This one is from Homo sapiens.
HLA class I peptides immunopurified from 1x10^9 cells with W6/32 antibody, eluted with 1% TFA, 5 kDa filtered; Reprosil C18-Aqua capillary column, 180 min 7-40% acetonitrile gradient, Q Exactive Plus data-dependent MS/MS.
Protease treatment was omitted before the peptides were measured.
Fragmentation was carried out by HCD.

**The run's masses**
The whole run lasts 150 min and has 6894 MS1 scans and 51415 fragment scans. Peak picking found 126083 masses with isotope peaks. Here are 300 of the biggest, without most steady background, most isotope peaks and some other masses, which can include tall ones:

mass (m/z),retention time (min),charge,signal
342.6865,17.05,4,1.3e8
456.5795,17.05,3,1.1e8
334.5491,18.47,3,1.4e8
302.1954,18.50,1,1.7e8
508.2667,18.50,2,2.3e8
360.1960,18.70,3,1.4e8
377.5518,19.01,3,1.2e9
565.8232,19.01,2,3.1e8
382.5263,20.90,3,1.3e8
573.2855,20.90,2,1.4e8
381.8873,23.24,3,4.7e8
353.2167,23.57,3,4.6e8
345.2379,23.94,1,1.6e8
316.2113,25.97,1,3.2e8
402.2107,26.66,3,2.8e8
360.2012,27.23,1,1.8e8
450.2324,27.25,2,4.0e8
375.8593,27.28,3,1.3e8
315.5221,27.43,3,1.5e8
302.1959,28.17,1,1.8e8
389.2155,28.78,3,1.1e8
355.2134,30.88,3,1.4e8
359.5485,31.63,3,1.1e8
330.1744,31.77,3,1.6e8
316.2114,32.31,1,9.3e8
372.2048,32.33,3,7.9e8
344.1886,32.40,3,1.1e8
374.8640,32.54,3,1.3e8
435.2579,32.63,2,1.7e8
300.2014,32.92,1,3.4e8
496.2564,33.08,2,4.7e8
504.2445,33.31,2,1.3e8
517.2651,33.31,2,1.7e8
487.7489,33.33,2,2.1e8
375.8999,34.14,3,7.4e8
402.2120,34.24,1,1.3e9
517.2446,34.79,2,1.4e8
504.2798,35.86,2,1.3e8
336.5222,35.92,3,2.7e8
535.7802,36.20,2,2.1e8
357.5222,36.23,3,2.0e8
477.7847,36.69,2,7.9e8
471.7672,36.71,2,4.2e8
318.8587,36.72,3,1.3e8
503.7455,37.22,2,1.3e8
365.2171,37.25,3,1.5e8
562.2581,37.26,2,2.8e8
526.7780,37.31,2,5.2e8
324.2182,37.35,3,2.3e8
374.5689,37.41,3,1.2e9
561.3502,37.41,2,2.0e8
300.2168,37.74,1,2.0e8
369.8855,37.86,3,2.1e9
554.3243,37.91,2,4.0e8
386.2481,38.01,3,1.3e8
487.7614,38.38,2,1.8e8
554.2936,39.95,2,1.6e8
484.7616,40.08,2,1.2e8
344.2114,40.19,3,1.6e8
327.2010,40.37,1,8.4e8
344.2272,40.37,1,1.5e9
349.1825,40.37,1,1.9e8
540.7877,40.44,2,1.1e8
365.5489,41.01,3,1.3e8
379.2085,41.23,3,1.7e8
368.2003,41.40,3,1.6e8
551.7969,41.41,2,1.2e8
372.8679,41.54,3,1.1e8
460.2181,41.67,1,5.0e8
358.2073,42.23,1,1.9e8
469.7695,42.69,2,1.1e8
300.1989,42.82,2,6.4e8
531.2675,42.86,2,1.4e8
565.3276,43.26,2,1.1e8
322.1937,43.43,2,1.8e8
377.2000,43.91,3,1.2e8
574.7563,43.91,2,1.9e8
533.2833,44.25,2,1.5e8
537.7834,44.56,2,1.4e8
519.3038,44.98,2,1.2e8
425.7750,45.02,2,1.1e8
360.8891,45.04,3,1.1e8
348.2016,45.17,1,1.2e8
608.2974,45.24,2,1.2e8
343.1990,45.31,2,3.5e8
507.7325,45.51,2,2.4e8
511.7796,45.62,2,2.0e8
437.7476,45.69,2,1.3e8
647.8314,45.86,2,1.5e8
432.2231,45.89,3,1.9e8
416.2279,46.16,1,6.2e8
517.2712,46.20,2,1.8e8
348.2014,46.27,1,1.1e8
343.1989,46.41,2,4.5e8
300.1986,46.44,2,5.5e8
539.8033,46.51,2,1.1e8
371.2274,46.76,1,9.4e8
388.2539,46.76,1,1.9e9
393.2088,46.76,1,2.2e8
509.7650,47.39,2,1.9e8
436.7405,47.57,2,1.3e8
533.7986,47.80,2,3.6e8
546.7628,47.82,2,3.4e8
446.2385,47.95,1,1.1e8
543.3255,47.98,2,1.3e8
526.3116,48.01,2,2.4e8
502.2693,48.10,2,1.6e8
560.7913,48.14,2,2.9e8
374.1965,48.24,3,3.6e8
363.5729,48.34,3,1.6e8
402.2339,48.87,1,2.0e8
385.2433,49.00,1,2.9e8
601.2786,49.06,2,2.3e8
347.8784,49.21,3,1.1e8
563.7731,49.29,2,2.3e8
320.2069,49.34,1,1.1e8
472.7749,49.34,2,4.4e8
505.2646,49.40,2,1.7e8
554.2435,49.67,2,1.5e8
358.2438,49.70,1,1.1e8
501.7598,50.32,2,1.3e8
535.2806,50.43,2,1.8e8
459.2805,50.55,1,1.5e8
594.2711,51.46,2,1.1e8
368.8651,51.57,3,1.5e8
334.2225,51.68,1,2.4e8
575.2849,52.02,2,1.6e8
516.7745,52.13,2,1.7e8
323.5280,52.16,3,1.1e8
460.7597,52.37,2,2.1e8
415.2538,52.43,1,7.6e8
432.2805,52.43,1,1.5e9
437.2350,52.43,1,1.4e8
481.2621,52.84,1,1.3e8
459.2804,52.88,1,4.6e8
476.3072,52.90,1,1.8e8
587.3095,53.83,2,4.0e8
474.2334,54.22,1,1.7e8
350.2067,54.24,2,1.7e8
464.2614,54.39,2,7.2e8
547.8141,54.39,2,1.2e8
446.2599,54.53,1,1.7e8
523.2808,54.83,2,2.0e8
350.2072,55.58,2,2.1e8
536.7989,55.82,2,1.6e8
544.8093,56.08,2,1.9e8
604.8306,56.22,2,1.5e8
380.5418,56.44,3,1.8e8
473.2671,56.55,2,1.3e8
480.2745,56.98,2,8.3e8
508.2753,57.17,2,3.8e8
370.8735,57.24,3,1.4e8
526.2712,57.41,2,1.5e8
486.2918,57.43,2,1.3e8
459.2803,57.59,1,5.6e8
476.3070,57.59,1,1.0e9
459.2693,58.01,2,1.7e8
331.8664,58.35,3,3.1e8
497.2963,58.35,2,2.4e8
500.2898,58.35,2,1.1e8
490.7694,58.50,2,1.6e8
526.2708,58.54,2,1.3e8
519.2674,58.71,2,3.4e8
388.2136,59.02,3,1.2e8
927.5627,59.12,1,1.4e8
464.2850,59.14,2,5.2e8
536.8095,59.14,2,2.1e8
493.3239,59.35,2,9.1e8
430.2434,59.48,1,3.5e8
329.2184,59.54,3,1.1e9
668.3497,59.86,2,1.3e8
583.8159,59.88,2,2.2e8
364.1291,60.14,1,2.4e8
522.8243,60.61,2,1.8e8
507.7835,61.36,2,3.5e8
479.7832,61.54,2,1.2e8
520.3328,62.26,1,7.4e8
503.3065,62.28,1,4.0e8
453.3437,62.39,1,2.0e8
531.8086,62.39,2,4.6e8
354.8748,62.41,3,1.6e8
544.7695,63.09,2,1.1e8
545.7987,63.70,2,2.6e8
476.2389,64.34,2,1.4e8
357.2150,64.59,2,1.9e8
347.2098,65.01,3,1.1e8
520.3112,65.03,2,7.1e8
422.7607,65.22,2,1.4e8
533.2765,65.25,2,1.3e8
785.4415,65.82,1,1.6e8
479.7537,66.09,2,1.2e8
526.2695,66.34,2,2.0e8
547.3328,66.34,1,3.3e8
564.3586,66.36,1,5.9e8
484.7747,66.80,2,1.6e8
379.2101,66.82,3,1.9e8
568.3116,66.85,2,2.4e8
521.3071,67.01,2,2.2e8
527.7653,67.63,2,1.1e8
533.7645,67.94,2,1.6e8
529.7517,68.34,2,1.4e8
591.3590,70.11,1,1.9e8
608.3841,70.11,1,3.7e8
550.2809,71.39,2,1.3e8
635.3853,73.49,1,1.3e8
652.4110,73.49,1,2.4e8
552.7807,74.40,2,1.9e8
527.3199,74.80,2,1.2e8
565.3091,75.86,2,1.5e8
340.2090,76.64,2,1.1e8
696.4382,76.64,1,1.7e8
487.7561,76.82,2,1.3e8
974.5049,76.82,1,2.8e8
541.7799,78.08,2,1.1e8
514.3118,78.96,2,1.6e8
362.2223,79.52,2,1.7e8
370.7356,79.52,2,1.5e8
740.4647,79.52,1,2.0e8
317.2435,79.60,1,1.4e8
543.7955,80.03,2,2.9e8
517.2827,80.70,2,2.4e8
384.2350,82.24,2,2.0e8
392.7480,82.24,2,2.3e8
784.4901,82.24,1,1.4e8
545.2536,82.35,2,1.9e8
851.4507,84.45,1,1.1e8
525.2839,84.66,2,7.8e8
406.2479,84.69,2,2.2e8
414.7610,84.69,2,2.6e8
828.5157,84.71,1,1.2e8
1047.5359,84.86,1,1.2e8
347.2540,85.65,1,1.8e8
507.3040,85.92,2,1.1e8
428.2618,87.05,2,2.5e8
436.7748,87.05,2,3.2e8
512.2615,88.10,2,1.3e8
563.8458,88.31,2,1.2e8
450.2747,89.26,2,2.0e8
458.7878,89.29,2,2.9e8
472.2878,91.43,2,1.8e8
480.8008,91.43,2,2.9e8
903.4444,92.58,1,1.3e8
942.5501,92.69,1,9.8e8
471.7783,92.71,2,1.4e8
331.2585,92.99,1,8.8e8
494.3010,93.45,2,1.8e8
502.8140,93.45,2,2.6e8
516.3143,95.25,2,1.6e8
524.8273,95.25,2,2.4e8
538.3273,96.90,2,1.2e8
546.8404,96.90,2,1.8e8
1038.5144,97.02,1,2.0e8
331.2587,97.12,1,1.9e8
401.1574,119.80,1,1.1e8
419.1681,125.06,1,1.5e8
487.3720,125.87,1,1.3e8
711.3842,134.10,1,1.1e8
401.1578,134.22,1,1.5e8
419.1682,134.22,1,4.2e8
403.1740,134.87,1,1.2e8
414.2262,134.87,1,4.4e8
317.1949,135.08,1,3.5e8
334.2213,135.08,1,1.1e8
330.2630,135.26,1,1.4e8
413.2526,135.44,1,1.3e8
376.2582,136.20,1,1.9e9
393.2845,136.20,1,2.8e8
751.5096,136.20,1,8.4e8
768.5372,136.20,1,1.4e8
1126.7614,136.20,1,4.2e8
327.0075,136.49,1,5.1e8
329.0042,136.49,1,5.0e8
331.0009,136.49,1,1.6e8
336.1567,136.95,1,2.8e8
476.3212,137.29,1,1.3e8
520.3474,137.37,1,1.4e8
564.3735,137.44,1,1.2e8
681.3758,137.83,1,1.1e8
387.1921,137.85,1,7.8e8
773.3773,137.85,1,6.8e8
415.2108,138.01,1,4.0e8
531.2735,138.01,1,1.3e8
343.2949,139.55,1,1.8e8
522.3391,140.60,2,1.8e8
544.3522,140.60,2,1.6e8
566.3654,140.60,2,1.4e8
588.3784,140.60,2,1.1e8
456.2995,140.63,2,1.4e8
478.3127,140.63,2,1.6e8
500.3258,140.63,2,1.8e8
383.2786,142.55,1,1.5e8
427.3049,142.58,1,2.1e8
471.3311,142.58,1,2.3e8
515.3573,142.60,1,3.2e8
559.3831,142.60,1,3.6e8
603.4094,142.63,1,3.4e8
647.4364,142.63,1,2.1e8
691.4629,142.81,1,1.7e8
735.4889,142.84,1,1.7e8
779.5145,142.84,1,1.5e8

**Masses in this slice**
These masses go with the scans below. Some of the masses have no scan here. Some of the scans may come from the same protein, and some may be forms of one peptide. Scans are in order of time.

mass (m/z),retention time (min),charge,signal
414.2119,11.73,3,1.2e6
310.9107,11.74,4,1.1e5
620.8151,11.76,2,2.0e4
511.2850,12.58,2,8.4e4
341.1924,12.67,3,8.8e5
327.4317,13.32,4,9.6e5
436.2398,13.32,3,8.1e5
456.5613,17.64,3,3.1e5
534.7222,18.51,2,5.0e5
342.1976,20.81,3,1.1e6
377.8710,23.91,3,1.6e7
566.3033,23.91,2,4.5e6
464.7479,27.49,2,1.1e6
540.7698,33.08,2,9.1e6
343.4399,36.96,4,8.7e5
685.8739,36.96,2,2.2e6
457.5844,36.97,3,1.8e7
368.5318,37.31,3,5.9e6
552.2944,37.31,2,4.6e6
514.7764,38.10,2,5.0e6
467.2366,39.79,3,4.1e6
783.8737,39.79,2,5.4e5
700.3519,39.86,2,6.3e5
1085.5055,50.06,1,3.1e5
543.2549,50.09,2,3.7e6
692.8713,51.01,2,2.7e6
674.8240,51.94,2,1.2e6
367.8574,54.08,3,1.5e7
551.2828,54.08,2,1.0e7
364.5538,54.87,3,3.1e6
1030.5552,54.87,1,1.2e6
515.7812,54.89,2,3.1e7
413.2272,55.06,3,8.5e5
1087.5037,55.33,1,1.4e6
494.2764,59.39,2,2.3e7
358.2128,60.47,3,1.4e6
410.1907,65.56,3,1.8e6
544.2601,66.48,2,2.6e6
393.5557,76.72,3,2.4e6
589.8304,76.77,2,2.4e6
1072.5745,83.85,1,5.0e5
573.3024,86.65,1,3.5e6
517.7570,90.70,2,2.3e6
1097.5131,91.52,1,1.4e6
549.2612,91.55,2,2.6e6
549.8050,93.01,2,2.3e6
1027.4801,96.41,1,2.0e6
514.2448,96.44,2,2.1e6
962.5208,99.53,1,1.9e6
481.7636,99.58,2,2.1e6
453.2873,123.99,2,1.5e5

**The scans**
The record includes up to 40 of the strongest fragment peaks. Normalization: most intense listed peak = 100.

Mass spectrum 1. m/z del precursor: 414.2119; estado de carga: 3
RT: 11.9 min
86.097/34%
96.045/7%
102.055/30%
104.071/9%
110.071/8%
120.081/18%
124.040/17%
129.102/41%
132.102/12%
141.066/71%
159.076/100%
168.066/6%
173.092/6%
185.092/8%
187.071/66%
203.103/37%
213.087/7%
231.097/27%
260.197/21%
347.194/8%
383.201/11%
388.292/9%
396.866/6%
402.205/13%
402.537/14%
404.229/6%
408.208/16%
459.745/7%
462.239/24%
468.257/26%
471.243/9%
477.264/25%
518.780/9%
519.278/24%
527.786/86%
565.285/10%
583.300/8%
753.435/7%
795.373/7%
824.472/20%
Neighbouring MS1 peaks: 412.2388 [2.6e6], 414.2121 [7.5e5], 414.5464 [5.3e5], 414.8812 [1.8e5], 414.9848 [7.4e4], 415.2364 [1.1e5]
Matches: {"GETEANNHKKL": "fairly confident"}
Source protein: SUMO-activating enzyme subunit 2 (UBA2, Q9UBT2)
What each peak is: y1 +L (132.102); y2 +K (260.197); y3 +K (388.292); y6 +NNH (753.435); y7 +A (824.472); y8++ +E (477.264); y9++ +T (527.786); b2 +GE (187.071); y7-NH3++ (404.229); y8-H2O++ (468.257); y9-H2O++ (518.780); y9-NH3++ (519.278); y10-H2O++ (583.300); a2 (159.076); parent-H2O+++ (408.208); internal ET-CO (203.103); internal ET-H2O (213.087); internal ET (231.097); Imm-L/I (86.097); Imm-E (102.055); Imm-H (110.071)

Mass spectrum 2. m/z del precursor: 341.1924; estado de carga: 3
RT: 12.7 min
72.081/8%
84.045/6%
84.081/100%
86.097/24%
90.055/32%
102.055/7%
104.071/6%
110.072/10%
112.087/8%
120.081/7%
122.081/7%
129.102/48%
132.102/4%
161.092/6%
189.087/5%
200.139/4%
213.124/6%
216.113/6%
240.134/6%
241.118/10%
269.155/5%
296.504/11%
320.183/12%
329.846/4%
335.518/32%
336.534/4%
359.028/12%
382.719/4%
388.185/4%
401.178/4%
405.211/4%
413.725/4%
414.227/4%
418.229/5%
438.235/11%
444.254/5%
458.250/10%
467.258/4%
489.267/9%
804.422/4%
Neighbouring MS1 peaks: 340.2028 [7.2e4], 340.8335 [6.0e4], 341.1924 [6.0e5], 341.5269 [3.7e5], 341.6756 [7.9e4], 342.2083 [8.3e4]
Matches: {"KEFKAKEAA": "fairly confident"}
Source protein: V-type proton ATPase subunit G 1 (ATP6V1G1, O75348)
What each peak is: y1 +A (90.055); y2 +A (161.092); y4 +KE (418.229); y5 +A (489.267); y7++ +FK (382.719); b3 +KEF (405.211); y8-H2O++ (438.235); b2-H2O (240.134); b2-NH3 (241.118); b3-NH3 (388.185); b8-NH3++ (458.250); parent-NH3+++ (335.518); Imm-E-H2O (84.045); Imm-K-NH3 (84.081); Imm-E (102.055); Imm-F (120.081)

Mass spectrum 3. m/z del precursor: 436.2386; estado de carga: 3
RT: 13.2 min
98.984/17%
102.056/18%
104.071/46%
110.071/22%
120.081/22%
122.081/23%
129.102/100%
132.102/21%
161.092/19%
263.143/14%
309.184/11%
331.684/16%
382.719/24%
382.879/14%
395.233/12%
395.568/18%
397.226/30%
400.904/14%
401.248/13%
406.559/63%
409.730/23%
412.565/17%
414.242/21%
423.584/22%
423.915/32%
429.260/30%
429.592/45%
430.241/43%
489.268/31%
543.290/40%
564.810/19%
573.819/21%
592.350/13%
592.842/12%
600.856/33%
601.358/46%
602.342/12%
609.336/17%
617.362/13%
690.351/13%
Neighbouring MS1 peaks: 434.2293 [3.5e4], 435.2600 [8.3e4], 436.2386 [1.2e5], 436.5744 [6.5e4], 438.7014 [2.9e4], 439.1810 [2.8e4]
Against scan 2, this peptide measures about 285.14 Da heavier. Recurring here: scan 2's y2, y5 and y7++. Moved by the same mass: that scan's b3 to 690.351 (b5 here).
Matches: {"REKEFKAKEAA": "fairly confident"}
Source protein: V-type proton ATPase subunit G 1 (ATP6V1G1, O75348)
What each peak is: y2 +AA (161.092); y5 +AKE (489.268); y6 +K (617.362); y6++ (309.184); y7++ +F (382.719); b3 +REK (414.242); b4 +E (543.290); b5 +F (690.351); b6++ +K (409.730); b9++ +AKE (573.819); b10++ +A (609.336); b4-H2O++ (263.143); b9-H2O++ (564.810); parent-H2O+++ (430.241); Imm-E (102.056); Imm-F (120.081)

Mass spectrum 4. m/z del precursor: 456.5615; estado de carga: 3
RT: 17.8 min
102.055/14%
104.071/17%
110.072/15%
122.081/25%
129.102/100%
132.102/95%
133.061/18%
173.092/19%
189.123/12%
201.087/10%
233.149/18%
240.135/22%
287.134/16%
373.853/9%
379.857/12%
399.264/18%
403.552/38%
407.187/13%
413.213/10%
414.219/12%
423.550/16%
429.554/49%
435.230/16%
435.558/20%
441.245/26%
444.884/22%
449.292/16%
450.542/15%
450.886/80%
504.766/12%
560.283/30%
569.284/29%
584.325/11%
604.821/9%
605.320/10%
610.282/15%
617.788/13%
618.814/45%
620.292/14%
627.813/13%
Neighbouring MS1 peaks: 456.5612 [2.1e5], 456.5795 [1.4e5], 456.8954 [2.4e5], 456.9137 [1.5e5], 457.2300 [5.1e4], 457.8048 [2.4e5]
Matches: {"KEKEESM[Oxidation]KETL": "fairly confident"}
Source protein: Putative dehydrogenase/reductase SDR family member 4-like 1 (DHRS4L1, P0CG22) (or a close relative)
What each peak is: y1 +L (132.102); y2 +T (233.149); y10++ (620.292); b2-H2O (240.135); b10-NH3++ (610.282); parent-CH4SO+++ (435.230); parent-NH3+++ (450.886); Imm-E (102.055)

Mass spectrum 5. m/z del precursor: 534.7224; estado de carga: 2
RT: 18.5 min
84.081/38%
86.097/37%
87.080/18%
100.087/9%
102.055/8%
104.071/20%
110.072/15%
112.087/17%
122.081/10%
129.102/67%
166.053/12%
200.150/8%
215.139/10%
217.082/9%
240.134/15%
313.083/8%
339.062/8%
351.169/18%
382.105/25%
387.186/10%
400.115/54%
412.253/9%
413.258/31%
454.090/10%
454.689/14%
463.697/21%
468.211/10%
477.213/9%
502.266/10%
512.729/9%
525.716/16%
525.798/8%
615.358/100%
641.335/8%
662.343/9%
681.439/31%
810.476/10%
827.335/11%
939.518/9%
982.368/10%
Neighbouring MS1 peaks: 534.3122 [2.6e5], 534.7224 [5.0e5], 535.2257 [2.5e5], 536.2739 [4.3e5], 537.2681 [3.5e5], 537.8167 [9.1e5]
Matches: no confident match

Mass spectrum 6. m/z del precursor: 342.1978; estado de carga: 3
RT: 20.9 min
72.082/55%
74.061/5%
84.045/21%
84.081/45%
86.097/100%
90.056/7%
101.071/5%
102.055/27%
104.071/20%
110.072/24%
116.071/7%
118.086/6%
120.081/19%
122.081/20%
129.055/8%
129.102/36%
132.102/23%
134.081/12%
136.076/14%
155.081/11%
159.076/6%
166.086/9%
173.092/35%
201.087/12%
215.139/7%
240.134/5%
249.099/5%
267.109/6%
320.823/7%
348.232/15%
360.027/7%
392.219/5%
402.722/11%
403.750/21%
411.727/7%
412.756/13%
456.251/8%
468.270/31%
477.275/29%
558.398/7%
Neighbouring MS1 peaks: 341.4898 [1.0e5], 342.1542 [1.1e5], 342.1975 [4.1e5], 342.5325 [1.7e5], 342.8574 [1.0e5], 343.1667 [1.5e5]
Matches: {"AEEHGKKLL": "confident"}
Source protein: CXXC-type zinc finger protein 1 (CXXC1, Q9P0U4)
What each peak is: y1 +L (132.102); y5 (558.398); y6++ +H (348.232); y7++ +E (412.756); y8++ +E (477.275); b2 +AE (201.087); y7-H2O++ (403.750); y8-H2O++ (468.270); a2 (173.092); internal EH-H2O (249.099); internal EH (267.109); Imm-E-H2O (84.045); Imm-K-NH3 (84.081); Imm-L/I (86.097); Imm-E (102.055); Imm-H (110.072)

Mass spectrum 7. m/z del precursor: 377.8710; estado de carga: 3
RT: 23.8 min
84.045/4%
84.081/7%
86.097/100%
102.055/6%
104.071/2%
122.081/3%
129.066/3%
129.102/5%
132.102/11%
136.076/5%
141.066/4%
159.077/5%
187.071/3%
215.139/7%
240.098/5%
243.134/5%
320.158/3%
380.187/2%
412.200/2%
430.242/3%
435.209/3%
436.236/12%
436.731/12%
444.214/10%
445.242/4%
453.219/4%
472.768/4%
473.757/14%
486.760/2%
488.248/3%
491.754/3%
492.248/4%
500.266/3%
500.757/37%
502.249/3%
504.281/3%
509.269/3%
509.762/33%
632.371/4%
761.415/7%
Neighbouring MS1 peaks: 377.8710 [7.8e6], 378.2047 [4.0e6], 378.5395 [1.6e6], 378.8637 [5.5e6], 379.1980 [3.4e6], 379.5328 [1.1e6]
Matches: {"IEQEKRSEI": "confident"}
Source protein: Thymosin beta-10 (TMSB10, P63313)
What each peak is: y1 +I (132.102); y4 +RSE (504.281); y5 +K (632.371); y6 +E (761.415); y7++ +Q (445.242); y8++ +E (509.762); b2 +IE (243.134); b7++ (436.236); b8++ +E (500.757); y7-NH3++ (436.731); b8-H2O++ (491.754); b8-NH3++ (492.248); a2 (215.139); Imm-E-H2O (84.045); Imm-K-NH3 (84.081); Imm-L/I (86.097); Imm-E (102.055)

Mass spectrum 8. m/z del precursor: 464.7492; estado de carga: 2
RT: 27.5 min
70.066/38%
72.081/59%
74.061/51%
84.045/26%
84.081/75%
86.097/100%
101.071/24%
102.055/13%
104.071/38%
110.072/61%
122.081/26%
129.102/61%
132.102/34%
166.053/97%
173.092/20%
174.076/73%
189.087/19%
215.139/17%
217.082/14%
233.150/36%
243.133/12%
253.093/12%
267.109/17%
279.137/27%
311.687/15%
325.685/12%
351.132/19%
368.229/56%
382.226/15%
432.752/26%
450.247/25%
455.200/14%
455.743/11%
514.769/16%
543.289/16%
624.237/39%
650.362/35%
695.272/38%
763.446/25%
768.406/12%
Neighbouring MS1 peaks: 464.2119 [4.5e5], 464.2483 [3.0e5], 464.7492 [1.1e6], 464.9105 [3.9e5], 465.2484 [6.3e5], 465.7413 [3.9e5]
Matches: {"HEKAALIM[Oxidation]": "fairly confident"}
Source protein: Cleavage stimulation factor subunit 2 (CSTF2, P33240)
What each peak is: y1 +M[Oxidation] (166.053); y2 +I (279.137); b2 +HE (267.109); b6 (650.362); b6++ (325.685); b7 +I (763.446); b7++ (382.226); y2-CH4SO (215.139); parent-CH4SO++ (432.752); parent-H2O++ (455.743); Imm-E-H2O (84.045); Imm-K-NH3 (84.081); Imm-L/I (86.097); Imm-E (102.055); Imm-H (110.072)

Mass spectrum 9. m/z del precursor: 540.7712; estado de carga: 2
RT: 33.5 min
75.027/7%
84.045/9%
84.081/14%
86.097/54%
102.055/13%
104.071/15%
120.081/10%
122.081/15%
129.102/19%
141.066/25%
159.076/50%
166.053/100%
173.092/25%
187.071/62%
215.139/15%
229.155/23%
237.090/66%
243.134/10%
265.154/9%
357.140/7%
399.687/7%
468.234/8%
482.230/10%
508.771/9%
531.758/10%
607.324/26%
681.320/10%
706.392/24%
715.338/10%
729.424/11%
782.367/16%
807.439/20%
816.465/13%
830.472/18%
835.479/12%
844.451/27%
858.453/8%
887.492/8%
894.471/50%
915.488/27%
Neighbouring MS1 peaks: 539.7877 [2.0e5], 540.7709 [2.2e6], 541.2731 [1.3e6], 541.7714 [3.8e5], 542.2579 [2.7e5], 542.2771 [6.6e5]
Matches: {"GESTVRTIAM[Oxidation]": "confident"}
Source protein: ATP synthase F(1) complex subunit beta, mitochondrial (ATP5F1B, P06576)
What each peak is: y1 +M[Oxidation] (166.053); y2 +A (237.090); y5 +RTI (607.324); y6 +V (706.392); y7 +T (807.439); y8 +S (894.471); b2 +GE (187.071); b8 (844.451); b9 +A (915.488); y2-CH4SO (173.092); y8-CH4SO (830.472); b4-H2O (357.140); a2 (159.076); a9 (887.492); parent-CH4SO++ (508.771); internal TI (215.139); Imm-E-H2O (84.045); Imm-L/I (86.097); Imm-E (102.055)

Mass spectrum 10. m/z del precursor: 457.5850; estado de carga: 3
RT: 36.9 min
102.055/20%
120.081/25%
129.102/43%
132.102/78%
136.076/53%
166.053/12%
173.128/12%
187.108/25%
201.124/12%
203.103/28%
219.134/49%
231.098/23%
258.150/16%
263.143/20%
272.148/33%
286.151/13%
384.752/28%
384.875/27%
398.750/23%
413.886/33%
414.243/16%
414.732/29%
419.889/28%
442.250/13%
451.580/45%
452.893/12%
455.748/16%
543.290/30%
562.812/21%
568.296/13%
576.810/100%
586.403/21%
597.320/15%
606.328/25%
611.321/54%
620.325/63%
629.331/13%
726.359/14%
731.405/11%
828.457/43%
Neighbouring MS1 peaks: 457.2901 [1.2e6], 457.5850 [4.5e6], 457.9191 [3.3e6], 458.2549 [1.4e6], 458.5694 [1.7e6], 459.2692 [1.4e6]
Matches: {"REKEPNRLESL": "confident"}
Source protein: Kinetochore protein NDC80 homolog (NDC80, O14777)
What each peak is: y1 +L (132.102); y2 +S (219.134); y6 (731.405); y7 +P (828.457); y7++ (414.732); b2 +RE (286.151); b3 +K (414.243); b4 +E (543.290); b4++ (272.148); b7++ +PNR (455.748); b9++ +LE (576.810); b10++ +S (620.325); y2-H2O (201.124); b4-H2O++ (263.143); b9-NH3++ (568.296); b10-H2O++ (611.321); parent-H2O+++ (451.580); Imm-E (102.055)

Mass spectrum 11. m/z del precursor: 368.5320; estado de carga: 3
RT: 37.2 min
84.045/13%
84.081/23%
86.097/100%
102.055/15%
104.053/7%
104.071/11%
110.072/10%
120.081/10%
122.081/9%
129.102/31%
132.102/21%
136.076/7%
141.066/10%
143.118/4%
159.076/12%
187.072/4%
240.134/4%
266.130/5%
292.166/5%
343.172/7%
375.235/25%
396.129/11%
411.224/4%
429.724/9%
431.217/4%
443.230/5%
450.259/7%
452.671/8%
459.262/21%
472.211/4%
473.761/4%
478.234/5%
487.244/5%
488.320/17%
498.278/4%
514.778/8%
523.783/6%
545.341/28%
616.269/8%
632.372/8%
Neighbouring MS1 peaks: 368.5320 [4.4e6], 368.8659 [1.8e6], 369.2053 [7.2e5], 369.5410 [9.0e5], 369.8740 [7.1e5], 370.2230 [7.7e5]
Matches: {"GERESGLRSL": "confident"}
Source protein: WD repeat-containing protein 41 (WDR41, Q9HAD4)
What each peak is: y1 +L (132.102); y3 +RS (375.235); y4 +L (488.320); y5 +G (545.341); y6 +S (632.372); y8++ +RE (459.262); y9++ +E (523.783); b2 +GE (187.072); b3 +R (343.172); b4 +E (472.211); b6 +SG (616.269); b8++ +LR (443.230); y8-H2O++ (450.259); y9-H2O++ (514.778); b9-NH3++ (478.234); a2 (159.076); Imm-E-H2O (84.045); Imm-L/I (86.097); Imm-E (102.055)

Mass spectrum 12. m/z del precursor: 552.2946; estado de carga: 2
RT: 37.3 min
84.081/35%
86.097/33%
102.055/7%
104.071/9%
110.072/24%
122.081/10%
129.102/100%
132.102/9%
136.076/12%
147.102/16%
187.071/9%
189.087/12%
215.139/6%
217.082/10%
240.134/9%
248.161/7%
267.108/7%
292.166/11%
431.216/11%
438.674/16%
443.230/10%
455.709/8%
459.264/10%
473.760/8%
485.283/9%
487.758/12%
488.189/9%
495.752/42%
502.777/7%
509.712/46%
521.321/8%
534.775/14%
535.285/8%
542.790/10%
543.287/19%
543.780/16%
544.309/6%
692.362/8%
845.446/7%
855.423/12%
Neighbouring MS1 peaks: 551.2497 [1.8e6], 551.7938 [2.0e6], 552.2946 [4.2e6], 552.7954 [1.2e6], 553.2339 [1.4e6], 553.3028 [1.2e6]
The same neutral mass as scan 11, at another charge and at about the same time. The peaks in common include that scan's b2, b8++, y1 and y8++.
Matches: {"GERESGLRSL": "fairly confident"}
Source protein: WD repeat-containing protein 41 (WDR41, Q9HAD4)
What each peak is: y1 +L (132.102); y8++ (459.264); b2 +GE (187.071); b8++ (443.230); parent-H2O++ (543.287); parent-NH3++ (543.780); Imm-L/I (86.097); Imm-E (102.055)

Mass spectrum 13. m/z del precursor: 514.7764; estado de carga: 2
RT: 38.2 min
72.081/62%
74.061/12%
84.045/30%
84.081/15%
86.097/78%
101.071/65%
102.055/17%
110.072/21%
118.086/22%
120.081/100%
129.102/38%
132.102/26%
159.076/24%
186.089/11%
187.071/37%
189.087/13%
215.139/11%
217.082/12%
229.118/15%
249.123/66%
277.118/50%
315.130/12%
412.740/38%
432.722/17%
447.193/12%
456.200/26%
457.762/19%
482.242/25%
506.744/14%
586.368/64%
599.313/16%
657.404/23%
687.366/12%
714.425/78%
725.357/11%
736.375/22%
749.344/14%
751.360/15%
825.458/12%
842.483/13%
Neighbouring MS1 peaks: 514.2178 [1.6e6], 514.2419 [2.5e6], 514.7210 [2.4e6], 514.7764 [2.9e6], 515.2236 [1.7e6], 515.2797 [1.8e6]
Matches: {"GEQGAAGARVL": "confident"}
Source protein: N-acetylglucosamine-6-phosphate deacetylase (AMDHD2, Q9Y303)
What each peak is: y1 +L (132.102); y6 (586.368); y7 +A (657.404); y8 +G (714.425); y9 +Q (842.483); b2 +GE (187.071); b3 +Q (315.130); y9-NH3 (825.458); a2 (159.076); Imm-V (72.081); Imm-E-H2O (84.045); Imm-L/I (86.097); Imm-Q (101.071); Imm-E (102.055)

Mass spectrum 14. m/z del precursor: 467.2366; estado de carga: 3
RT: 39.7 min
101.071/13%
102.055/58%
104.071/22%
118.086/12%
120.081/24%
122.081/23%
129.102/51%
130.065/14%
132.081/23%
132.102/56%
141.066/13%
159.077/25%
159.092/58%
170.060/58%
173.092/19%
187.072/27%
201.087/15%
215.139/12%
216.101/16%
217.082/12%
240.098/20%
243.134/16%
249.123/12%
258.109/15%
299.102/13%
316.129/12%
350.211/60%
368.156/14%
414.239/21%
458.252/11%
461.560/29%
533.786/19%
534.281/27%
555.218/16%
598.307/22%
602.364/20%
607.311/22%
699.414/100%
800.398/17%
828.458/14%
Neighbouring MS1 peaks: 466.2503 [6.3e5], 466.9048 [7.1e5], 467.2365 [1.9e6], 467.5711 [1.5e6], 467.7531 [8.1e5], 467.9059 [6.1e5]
Matches: {"WEQQEPGERKL": "confident"}
Source protein: Ribosome biogenesis protein BOP1 (BOP1, Q14137)
What each peak is: y1 +L (132.102); y5 (602.364); y6 +P (699.414); y6++ (350.211); y7 +E (828.458); y10++ +EQQ (607.311); b2 +WE (316.129); y9-H2O++ (533.786); y9-NH3++ (534.281); y10-H2O++ (598.307); b4-NH3 (555.218); parent-NH3+++ (461.560); internal GE-CO (159.077); internal GE (187.072); internal EQ-H2O (240.098); internal EQ (258.109); Imm-Q (101.071); Imm-E (102.055); Imm-W (159.092)

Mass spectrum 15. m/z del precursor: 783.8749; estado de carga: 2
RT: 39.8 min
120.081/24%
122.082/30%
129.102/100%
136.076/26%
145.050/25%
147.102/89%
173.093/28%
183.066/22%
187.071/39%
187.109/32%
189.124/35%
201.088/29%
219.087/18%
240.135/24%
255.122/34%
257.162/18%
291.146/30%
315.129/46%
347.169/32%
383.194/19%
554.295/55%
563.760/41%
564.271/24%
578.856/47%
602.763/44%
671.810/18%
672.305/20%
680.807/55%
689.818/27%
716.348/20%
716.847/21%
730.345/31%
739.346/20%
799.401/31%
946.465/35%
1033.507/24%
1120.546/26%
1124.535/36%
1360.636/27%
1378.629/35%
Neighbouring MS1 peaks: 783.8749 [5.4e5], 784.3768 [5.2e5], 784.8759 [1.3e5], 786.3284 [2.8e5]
Matches: {"GEQKPTGTFSSGGGSVA": "confident"}
Source protein: Nuclear pore complex protein Nup214 (NUP214, P35658)
What each peak is: y2 +VA (189.124); y13 (1124.535); b2 +GE (187.071); b3 +Q (315.129); b8 (799.401); b9 +F (946.465); b10 +S (1033.507); b11 +S (1120.546); b15 (1378.629); b15++ (689.818); b16++ +V (739.346); b15-H2O (1360.636); b15-H2O++ (680.807); b16-H2O++ (730.345); Imm-F (120.081)

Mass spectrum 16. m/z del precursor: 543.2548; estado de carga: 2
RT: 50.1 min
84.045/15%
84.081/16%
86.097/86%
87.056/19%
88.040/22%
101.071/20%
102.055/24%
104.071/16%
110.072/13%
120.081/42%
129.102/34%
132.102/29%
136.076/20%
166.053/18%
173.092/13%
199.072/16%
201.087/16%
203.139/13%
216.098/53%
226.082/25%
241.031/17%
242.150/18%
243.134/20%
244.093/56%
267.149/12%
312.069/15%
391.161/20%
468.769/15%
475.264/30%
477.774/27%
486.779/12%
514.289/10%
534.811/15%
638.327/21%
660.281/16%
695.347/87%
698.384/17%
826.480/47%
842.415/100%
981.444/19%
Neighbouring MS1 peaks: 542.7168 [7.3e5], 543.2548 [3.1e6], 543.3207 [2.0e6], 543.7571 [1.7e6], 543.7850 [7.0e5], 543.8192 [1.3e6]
Matches: {"NEFGYSNRV": "confident"}
Source protein: Glyceraldehyde-3-phosphate dehydrogenase (GAPDH, P04406)
What each peak is: y4 (475.264); y5 +Y (638.327); y6 +G (695.347); y7 +F (842.415); b2 +NE (244.093); b3 +F (391.161); b2-H2O (226.082); a1 (87.056); a2 (216.098); Imm-E-H2O (84.045); Imm-E (102.055); Imm-F (120.081); Imm-Y (136.076)

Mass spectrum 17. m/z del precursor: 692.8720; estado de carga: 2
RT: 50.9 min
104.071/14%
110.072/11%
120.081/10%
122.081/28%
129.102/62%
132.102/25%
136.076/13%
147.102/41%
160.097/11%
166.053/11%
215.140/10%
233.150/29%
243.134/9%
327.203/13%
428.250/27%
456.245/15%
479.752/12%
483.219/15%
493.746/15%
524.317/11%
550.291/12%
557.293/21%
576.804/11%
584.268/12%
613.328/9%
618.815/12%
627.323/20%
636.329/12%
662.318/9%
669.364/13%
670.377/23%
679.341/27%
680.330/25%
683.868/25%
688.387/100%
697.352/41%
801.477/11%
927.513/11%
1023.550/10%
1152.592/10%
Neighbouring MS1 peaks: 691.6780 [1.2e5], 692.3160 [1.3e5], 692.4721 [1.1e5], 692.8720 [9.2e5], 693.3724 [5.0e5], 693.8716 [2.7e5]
Matches: {"[Gln->pyro-Glu]-QEKNTLPTKETI": "confident"}
Source protein: Thymosin beta-10 (TMSB10, P63313)
What each peak is: y1 +I (132.102); y2 +T (233.150); y6 (688.387); y7 +L (801.477); b4 (483.219); b5 +T (584.268); b6 +L (697.352); b9 +PTK (1023.550); b10 +E (1152.592); b10++ (576.804); b11++ +T (627.323); y2-H2O (215.140); y6-H2O (670.377); b6-H2O (679.341); b6-NH3 (680.330); b11-NH3++ (618.815); parent-H2O++ (683.868); internal PTK (327.203); internal PTKE (456.245); internal PTKET (557.293)

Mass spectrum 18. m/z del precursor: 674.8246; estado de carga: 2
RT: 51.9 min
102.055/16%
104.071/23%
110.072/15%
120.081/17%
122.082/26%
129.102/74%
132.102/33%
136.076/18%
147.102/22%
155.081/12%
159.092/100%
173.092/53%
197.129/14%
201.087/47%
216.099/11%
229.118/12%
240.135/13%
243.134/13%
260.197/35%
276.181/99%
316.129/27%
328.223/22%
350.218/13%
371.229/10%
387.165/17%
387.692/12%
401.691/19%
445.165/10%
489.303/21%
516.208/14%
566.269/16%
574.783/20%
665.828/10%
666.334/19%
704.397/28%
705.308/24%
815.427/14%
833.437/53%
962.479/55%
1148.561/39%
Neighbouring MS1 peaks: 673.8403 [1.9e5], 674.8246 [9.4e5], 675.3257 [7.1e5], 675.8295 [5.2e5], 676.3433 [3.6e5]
Matches: {"AEWEESQTQKI": "confident"}
Source protein: Centrosomal protein of 295 kDa (CEP295, Q9C0D2)
What each peak is: y1 +I (132.102); y2 +K (260.197); y4 +TQ (489.303); y6 +SQ (704.397); y7 +E (833.437); y8 +E (962.479); y9 +W (1148.561); y9++ (574.783); b2 +AE (201.087); b3 +W (387.165); b4 +E (516.208); y3-NH3 (371.229); y7-H2O (815.427); y9-NH3++ (566.269); a2 (173.092); internal SQ (216.099); internal EW (316.129); Imm-E (102.055); Imm-W (159.092)

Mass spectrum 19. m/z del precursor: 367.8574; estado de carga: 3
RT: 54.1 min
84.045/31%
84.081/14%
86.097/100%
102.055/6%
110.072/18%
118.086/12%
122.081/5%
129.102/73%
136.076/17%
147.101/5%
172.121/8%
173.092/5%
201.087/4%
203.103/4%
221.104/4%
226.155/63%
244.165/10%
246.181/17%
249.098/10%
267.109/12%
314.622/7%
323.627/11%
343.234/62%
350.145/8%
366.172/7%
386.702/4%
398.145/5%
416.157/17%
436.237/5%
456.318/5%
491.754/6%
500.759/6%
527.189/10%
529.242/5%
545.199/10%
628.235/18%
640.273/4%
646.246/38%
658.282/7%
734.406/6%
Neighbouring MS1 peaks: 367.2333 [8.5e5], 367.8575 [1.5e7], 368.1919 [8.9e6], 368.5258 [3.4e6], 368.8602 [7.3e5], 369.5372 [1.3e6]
Matches: {"TEHYDIPKV": "confident"}
Source protein: Protein FAM32A (FAM32A, Q9Y421)
What each peak is: y1 +V (118.086); y2 +K (246.181); y3 +P (343.234); y3++ (172.121); y4 +I (456.318); y6 +YD (734.406); y7++ +H (436.237); y8++ +E (500.759); b5 (646.246); b5++ (323.627); y8-H2O++ (491.754); b3-H2O (350.145); b5-H2O (628.235); b5-H2O++ (314.622); a2 (203.103); internal PK (226.155); internal EH-H2O (249.098); internal EH (267.109); internal HYD (416.157); internal HYDI (529.242); internal EHYD (545.199); Imm-E-H2O (84.045); Imm-K-NH3 (84.081); Imm-L/I (86.097); Imm-E (102.055); Imm-H (110.072); Imm-Y (136.076)

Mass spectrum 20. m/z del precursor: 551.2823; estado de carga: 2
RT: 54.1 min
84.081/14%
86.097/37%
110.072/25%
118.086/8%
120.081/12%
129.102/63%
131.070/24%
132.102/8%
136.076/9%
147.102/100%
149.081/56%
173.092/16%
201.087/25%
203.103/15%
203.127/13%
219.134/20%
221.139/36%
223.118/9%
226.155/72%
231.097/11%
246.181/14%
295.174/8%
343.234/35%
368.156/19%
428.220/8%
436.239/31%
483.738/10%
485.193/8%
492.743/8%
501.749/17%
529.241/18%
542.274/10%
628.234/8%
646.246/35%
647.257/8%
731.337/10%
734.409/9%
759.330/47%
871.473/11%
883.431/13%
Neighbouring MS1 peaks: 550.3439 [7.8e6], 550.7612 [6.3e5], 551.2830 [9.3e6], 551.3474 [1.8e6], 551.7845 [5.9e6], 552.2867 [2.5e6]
Same neutral mass as scan 19, at another charge and at about the same time. Shared peaks include that scan's b5, y1, y2, y3, y6 and y7++.
Matches: {"TEHYDIPKV": "confident"}
Source protein: Protein FAM32A (FAM32A, Q9Y421)
What each peak is: y1 +V (118.086); y2 +K (246.181); y3 +P (343.234); y6 +YDI (734.409); y7 +H (871.473); y7++ (436.239); b2 +TE (231.097); b3 +H (368.156); b5 +YD (646.246); b6 +I (759.330); b8++ +PK (492.743); b5-H2O (628.234); b8-H2O++ (483.738); a2 (203.103); a6 (731.337); parent-H2O++ (542.274); internal HYDI (529.241); Imm-K-NH3 (84.081); Imm-L/I (86.097); Imm-H (110.072); Imm-Y (136.076)

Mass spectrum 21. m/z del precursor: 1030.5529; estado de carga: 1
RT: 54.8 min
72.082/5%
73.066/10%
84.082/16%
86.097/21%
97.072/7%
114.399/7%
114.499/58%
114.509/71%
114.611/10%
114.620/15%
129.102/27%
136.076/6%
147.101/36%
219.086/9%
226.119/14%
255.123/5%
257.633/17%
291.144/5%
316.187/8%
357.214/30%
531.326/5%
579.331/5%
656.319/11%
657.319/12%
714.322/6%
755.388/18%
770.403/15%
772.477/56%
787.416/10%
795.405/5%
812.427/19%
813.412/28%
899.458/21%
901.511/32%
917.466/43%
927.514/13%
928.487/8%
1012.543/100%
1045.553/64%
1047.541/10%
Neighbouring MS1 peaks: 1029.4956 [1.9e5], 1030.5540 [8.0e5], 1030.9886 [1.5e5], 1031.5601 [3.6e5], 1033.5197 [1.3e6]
Matches: {"EELQGVRSL": "confident"}
Source protein: Protein RRP5 homolog (PDCD11, Q14690)
What each peak is: y5 (531.326); y7 +LQ (772.477); y8 +E (901.511); b6 (656.319); b7 +R (812.427); b8 +S (899.458); b7-NH3 (795.405); parent-H2O (1012.543); Imm-V (72.082); Imm-L/I (86.097)

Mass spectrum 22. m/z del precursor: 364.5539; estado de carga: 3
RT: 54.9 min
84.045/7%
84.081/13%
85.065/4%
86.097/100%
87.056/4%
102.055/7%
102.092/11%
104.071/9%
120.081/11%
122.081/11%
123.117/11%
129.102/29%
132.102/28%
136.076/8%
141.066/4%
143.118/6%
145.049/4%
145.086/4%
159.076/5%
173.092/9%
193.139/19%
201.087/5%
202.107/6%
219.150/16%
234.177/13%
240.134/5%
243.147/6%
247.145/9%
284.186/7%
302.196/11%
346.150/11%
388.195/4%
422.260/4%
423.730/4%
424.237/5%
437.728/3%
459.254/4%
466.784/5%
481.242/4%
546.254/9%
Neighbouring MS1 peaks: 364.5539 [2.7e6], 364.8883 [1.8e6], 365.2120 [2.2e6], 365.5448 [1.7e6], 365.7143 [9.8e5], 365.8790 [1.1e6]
Matches: {"AEKLYKNIL": "leaning"}
Source protein: RNA polymerase-associated protein CTR9 homolog (CTR9, Q6PD62), if the peptide is right
What each peak is: y1 +L (132.102); b2 +AE (201.087); b7++ (424.237); a2 (173.092); Imm-E-H2O (84.045); Imm-K-NH3 (84.081); Imm-L/I (86.097); Imm-N (87.056); Imm-E (102.055); Imm-Y (136.076)

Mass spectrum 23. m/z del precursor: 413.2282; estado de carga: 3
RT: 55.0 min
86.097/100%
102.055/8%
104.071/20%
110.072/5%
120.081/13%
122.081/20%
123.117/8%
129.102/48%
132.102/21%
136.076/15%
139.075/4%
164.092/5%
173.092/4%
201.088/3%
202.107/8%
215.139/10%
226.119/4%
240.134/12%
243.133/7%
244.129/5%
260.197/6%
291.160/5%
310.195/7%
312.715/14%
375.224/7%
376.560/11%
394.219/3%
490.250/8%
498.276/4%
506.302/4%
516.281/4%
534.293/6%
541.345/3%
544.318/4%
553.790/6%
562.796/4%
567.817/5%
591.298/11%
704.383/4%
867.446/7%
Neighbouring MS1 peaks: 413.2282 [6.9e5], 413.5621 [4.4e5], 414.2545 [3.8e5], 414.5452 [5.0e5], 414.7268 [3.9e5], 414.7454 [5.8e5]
Matches: {"LEKYLTDDKL": "confident"}
Source protein: Phosphatidylinositol 4,5-bisphosphate 3-kinase catalytic subunit alpha isoform (PIK3CA, P42336)
What each peak is: y1 +L (132.102); y2 +K (260.197); y3 +D (375.224); y4 +D (490.250); y5 +T (591.298); y6 +L (704.383); y7 +Y (867.446); y8++ +K (498.276); y9++ +E (562.796); b2 +LE (243.133); b4 +KY (534.293); b9++ (553.790); b4-H2O (516.281); a2 (215.139); internal DK (244.129); Imm-L/I (86.097); Imm-E (102.055); Imm-Y (136.076)

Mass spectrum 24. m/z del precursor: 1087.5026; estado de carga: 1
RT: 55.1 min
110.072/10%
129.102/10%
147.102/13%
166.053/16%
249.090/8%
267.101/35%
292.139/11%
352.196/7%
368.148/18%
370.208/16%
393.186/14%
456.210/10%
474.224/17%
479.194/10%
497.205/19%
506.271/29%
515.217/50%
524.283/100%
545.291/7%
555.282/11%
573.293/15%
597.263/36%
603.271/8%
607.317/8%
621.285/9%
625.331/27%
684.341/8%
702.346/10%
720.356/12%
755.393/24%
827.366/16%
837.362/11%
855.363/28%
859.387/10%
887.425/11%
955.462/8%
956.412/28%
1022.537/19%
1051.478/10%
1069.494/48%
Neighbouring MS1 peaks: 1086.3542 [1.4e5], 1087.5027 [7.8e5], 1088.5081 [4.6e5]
Matches: {"VESTGVFTTM[Oxidation]": "confident"}
Source protein: Glyceraldehyde-3-phosphate dehydrogenase (GAPDH, P04406)
What each peak is: y1 +M[Oxidation] (166.053); y2 +T (267.101); y3 +T (368.148); y4 +F (515.217); y8 (859.387); b5 (474.224); b6 +V (573.293); b7 +F (720.356); y2-H2O (249.090); y4-H2O (497.205); b5-H2O (456.210); b6-H2O (555.282); b7-H2O (702.346); a6 (545.291); parent-H2O (1069.494)

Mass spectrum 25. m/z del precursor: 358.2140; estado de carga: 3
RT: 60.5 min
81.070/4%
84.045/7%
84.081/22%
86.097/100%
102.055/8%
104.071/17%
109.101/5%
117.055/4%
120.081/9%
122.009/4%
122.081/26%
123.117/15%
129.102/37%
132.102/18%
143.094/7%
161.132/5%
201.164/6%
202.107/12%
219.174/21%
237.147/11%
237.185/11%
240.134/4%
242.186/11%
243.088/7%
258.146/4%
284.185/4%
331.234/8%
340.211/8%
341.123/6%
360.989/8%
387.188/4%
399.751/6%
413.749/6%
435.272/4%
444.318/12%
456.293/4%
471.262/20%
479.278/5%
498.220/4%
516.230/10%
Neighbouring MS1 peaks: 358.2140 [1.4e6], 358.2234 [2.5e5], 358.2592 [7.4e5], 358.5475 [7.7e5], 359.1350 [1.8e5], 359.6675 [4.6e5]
Matches: {"KEEEILKAL": "confident"}
Source protein: Ribonucleases P/MRP protein subunit POP1 (POP1, Q99575)
What each peak is: y1 +L (132.102); y3 +KA (331.234); y4 +L (444.318); b2 +KE (258.146); b3 +E (387.188); b4 +E (516.230); b2-H2O (240.134); b4-H2O (498.220); Imm-E-H2O (84.045); Imm-K-NH3 (84.081); Imm-L/I (86.097); Imm-E (102.055)

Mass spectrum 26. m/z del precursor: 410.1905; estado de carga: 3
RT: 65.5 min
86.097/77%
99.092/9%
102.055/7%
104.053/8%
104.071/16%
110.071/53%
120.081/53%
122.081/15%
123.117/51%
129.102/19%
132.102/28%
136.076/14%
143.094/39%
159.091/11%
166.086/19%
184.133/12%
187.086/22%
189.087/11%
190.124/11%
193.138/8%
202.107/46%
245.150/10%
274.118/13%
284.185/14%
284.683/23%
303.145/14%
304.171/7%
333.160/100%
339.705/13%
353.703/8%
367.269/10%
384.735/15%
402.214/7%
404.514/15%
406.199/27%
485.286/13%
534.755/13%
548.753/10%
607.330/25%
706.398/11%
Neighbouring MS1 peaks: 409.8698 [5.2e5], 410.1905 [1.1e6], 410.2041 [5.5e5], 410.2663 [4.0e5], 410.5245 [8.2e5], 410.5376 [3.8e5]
Matches: {"KDWEMHVHF": "fairly confident"}
Source protein: Vesicular integral-membrane protein VIP36 (LMAN2, Q12907)
What each peak is: y1 +F (166.086); y2 +H (303.145); y3 +V (402.214); parent-NH3+++ (404.514); Imm-E (102.055); Imm-M (104.053); Imm-H (110.071); Imm-F (120.081); Imm-W (159.091)

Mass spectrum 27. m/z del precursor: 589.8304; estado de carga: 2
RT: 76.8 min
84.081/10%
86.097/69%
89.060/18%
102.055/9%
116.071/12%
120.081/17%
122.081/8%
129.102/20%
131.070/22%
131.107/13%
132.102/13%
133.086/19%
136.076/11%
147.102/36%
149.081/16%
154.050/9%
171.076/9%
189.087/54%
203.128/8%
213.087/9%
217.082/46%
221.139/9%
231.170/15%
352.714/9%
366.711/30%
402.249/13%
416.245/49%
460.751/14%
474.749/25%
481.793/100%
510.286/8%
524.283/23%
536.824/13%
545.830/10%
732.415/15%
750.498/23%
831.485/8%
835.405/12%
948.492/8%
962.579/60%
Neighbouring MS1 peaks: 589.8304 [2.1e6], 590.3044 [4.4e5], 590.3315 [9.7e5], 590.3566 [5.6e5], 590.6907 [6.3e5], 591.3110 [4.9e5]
Matches: {"SEPDLRHLVL": "confident"}
Source protein: SERTA domain-containing protein 1 (SERTAD1, Q9UHV2)
What each peak is: y1 +L (132.102); y2 +V (231.170); y6 (750.498); y8 +PD (962.579); y8++ (481.793); b2 +SE (217.082); b7 (835.405); b8 +L (948.492); b8++ (474.749); b9++ +V (524.283); a2 (189.087); internal PD (213.087); internal PDLRHL (732.415); Imm-L/I (86.097); Imm-E (102.055)

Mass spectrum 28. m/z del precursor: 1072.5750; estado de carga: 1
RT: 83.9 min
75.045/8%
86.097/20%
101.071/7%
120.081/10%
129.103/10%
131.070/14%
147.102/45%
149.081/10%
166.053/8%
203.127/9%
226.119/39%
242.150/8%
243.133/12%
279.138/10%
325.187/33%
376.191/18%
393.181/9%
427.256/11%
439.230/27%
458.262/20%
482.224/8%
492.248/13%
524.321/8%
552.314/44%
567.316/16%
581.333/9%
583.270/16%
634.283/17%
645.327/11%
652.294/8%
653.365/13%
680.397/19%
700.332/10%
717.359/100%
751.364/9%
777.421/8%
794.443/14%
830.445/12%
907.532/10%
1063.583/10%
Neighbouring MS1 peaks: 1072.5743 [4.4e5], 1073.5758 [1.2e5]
Matches: {"LEIPQVNIM[Oxidation]": "confident"}
Source protein: GPN-loop GTPase 3 (GPN3, Q9UHW5)
What each peak is: y1 +M[Oxidation] (166.053); y2 +I (279.138); y3 +N (393.181); y4 +V (492.248); y6 +PQ (717.359); y7 +I (830.445); b2 +LE (243.133); b5 +IPQ (581.333); b6 +V (680.397); b7 +N (794.443); b8 +I (907.532); y6-CH4SO (653.365); y6-NH3 (700.332); b7-NH3 (777.421); internal PQV (325.187); internal PQVN (439.230); internal PQVNI (552.314); Imm-L/I (86.097); Imm-Q (101.071)

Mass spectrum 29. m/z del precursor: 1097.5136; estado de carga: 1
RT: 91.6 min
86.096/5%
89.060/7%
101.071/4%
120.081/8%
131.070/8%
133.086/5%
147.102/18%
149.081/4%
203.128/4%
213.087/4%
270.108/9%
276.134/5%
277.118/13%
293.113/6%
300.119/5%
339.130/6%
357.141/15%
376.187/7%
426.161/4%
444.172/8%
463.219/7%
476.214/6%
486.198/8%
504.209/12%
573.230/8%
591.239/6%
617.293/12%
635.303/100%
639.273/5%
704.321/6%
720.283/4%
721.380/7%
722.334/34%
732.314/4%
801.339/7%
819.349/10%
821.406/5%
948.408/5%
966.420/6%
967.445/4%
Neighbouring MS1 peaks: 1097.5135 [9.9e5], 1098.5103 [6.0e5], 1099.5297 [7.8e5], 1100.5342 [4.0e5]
Matches: {"FEVSPDGSFL": "confident"}
Source protein: U3 small nucleolar RNA-associated protein 18 homolog (UTP18, Q9Y5J1)
What each peak is: y6 (635.303); y7 +S (722.334); y8 +V (821.406); b2 +FE (277.118); b3 +V (376.187); b4 +S (463.219); b7 +PDG (732.314); b8 +S (819.349); b9 +F (966.420); y6-H2O (617.293); y7-H2O (704.321); b8-H2O (801.339); b9-H2O (948.408); internal PD (213.087); internal PDG (270.108); internal SPD (300.119); internal SPDG (357.141); internal PDGSF (504.209); Imm-L/I (86.096); Imm-F (120.081)

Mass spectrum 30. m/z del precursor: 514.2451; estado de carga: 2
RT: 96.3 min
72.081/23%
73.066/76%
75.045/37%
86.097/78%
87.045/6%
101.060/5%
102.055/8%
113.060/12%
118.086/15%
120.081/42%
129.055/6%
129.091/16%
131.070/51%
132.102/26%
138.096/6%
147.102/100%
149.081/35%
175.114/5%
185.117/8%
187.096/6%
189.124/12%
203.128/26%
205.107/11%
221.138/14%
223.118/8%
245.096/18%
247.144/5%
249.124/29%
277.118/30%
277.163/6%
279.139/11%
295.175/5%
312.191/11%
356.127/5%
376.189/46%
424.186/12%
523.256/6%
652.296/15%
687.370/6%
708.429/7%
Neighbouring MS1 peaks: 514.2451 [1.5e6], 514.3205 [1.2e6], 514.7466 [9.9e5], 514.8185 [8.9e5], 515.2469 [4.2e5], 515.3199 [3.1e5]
Matches: {"FEFVEPM[Oxidation]L": "confident"}
Source protein: Rho GTPase-activating protein 10 (ARHGAP10, A1A4S6)
What each peak is: y1 +L (132.102); y2 +M[Oxidation] (279.139); y3 +P (376.189); b2 +FE (277.118); b3 +F (424.186); b4 +V (523.256); b5 +E (652.296); y3-CH4SO (312.191); y6-CH4SO (687.370); a2 (249.124); Imm-V (72.081); Imm-L/I (86.097); Imm-E (102.055); Imm-F (120.081)

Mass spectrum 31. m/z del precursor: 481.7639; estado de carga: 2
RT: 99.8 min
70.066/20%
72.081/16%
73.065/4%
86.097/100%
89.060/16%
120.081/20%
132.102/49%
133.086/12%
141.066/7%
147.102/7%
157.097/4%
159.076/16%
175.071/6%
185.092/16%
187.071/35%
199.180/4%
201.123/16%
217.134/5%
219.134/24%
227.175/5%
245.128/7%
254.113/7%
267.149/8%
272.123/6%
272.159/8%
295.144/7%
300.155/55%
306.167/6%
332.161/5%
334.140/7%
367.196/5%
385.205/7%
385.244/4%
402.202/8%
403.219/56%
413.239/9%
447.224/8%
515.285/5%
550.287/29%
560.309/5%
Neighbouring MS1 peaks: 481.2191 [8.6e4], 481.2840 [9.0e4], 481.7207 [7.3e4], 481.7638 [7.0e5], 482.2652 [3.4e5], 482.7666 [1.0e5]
Matches: {"GELLFPSSL": "confident"}
Source protein: Nuclear pore complex protein Nup214 (NUP214, P35658)
What each peak is: y1 +L (132.102); y2 +S (219.134); y3 +S (306.167); y4 +P (403.219); y5 +F (550.287); b2 +GE (187.071); b3 +L (300.155); b4 +L (413.239); b5 +F (560.309); y2-H2O (201.123); y4-H2O (385.205); a2 (159.076); a3 (272.159); a4 (385.244); internal PS-CO (157.097); internal SS (175.071); internal PS (185.092); internal LL-CO (199.180); internal FP-CO (217.134); internal LL (227.175); internal FP (245.128); internal PSS-H2O (254.113); internal PSS (272.123); internal FPS (332.161); Imm-P (70.066); Imm-L/I (86.097); Imm-F (120.081)

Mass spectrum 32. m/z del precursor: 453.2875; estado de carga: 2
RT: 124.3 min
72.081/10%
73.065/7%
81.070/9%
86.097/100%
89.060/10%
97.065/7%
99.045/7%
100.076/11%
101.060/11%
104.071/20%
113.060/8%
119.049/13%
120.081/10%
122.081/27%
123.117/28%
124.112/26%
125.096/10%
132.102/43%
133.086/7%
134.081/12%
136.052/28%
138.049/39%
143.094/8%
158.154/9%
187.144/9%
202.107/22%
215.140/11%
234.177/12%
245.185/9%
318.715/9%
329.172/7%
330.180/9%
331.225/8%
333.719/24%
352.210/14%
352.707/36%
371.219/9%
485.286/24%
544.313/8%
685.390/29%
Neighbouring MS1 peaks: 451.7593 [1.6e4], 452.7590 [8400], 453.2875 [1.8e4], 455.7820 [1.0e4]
Matches: none found

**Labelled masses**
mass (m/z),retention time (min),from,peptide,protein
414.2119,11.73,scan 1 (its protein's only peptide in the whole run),GETEANNHKKL,UBA2 (rests on one peptide)
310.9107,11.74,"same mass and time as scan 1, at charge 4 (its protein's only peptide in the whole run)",GETEANNHKKL,UBA2 (rests on one peptide)
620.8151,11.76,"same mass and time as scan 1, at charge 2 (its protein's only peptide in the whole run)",GETEANNHKKL,UBA2 (rests on one peptide)
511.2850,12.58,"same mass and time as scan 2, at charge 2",KEFKAKEAA,ATP6V1G1
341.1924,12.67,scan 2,KEFKAKEAA,ATP6V1G1
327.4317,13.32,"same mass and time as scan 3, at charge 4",REKEFKAKEAA,ATP6V1G1
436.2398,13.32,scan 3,REKEFKAKEAA,ATP6V1G1
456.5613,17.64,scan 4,KEKEESM[Oxidation]KETL,DHRS4L1 (or a close relative)
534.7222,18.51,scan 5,unknown,-
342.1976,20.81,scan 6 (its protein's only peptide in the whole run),AEEHGKKLL,CXXC1 (rests on one peptide)
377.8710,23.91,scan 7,IEQEKRSEI,TMSB10
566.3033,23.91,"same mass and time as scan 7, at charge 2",IEQEKRSEI,TMSB10
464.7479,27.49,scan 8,HEKAALIM[Oxidation],CSTF2
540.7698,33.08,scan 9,GESTVRTIAM[Oxidation],ATP5F1B
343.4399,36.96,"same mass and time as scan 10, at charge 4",REKEPNRLESL,NDC80
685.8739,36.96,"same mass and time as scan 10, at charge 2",REKEPNRLESL,NDC80
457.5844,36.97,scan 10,REKEPNRLESL,NDC80
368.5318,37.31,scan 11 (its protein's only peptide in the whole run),GERESGLRSL,WDR41 (rests on one peptide)
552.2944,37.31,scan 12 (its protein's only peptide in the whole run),GERESGLRSL,WDR41 (rests on one peptide)
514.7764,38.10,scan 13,GEQGAAGARVL,AMDHD2
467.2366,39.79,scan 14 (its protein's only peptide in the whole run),WEQQEPGERKL,BOP1 (rests on one peptide)
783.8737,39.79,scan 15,GEQKPTGTFSSGGGSVA,NUP214
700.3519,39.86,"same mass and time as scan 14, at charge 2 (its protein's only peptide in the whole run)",WEQQEPGERKL,BOP1 (rests on one peptide)
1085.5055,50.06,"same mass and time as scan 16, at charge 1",NEFGYSNRV,GAPDH
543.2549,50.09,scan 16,NEFGYSNRV,GAPDH
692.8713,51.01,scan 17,[Gln->pyro-Glu]-QEKNTLPTKETI,TMSB10
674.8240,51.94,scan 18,AEWEESQTQKI,CEP295
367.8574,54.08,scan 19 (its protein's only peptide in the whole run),TEHYDIPKV,FAM32A (rests on one peptide)
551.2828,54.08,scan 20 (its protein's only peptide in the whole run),TEHYDIPKV,FAM32A (rests on one peptide)
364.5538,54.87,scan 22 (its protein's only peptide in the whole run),AEKLYKNIL (uncertain),"CTR9, if the peptide is right (rests on one peptide)"
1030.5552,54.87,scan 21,EELQGVRSL,PDCD11
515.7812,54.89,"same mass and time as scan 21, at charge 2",EELQGVRSL,PDCD11
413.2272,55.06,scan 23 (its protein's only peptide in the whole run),LEKYLTDDKL,PIK3CA (rests on one peptide)
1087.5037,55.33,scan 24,VESTGVFTTM[Oxidation],GAPDH
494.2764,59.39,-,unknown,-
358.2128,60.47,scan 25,KEEEILKAL,POP1
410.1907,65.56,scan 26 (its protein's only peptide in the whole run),KDWEMHVHF,LMAN2 (rests on one peptide)
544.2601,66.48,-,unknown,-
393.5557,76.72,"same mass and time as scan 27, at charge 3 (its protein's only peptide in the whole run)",SEPDLRHLVL,SERTAD1 (rests on one peptide)
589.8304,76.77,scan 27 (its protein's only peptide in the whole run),SEPDLRHLVL,SERTAD1 (rests on one peptide)
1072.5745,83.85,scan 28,LEIPQVNIM[Oxidation],GPN3
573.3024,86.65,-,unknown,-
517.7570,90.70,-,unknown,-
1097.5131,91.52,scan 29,FEVSPDGSFL,UTP18
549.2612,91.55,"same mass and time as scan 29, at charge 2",FEVSPDGSFL,UTP18
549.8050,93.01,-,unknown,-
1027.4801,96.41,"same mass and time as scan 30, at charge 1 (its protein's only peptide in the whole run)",FEFVEPM[Oxidation]L,ARHGAP10 (rests on one peptide)
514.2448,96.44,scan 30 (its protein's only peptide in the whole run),FEFVEPM[Oxidation]L,ARHGAP10 (rests on one peptide)
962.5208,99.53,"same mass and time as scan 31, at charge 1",GELLFPSSL,NUP214
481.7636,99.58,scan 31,GELLFPSSL,NUP214
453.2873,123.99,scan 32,unknown,-

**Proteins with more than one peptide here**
- Scans 2 and 3: 2 peptides of V-type proton ATPase subunit G 1 (ATP6V1G1, O75348). These scans cover residues 51-61 of its 118 residues.
- Scans 7 and 17: 2 peptides of Thymosin beta-10 (TMSB10, P63313). These scans cover residues 24-43 of its 44 residues.
- Scans 15 and 31: 2 peptides of Nuclear pore complex protein Nup214 (NUP214, P35658). These scans cover residues 1318-1326 and 1939-1955 of its 2090 residues.
- Scans 16 and 24: 2 peptides of Glyceraldehyde-3-phosphate dehydrogenase (GAPDH, P04406). These scans cover residues 96-105 and 316-324 of its 335 residues.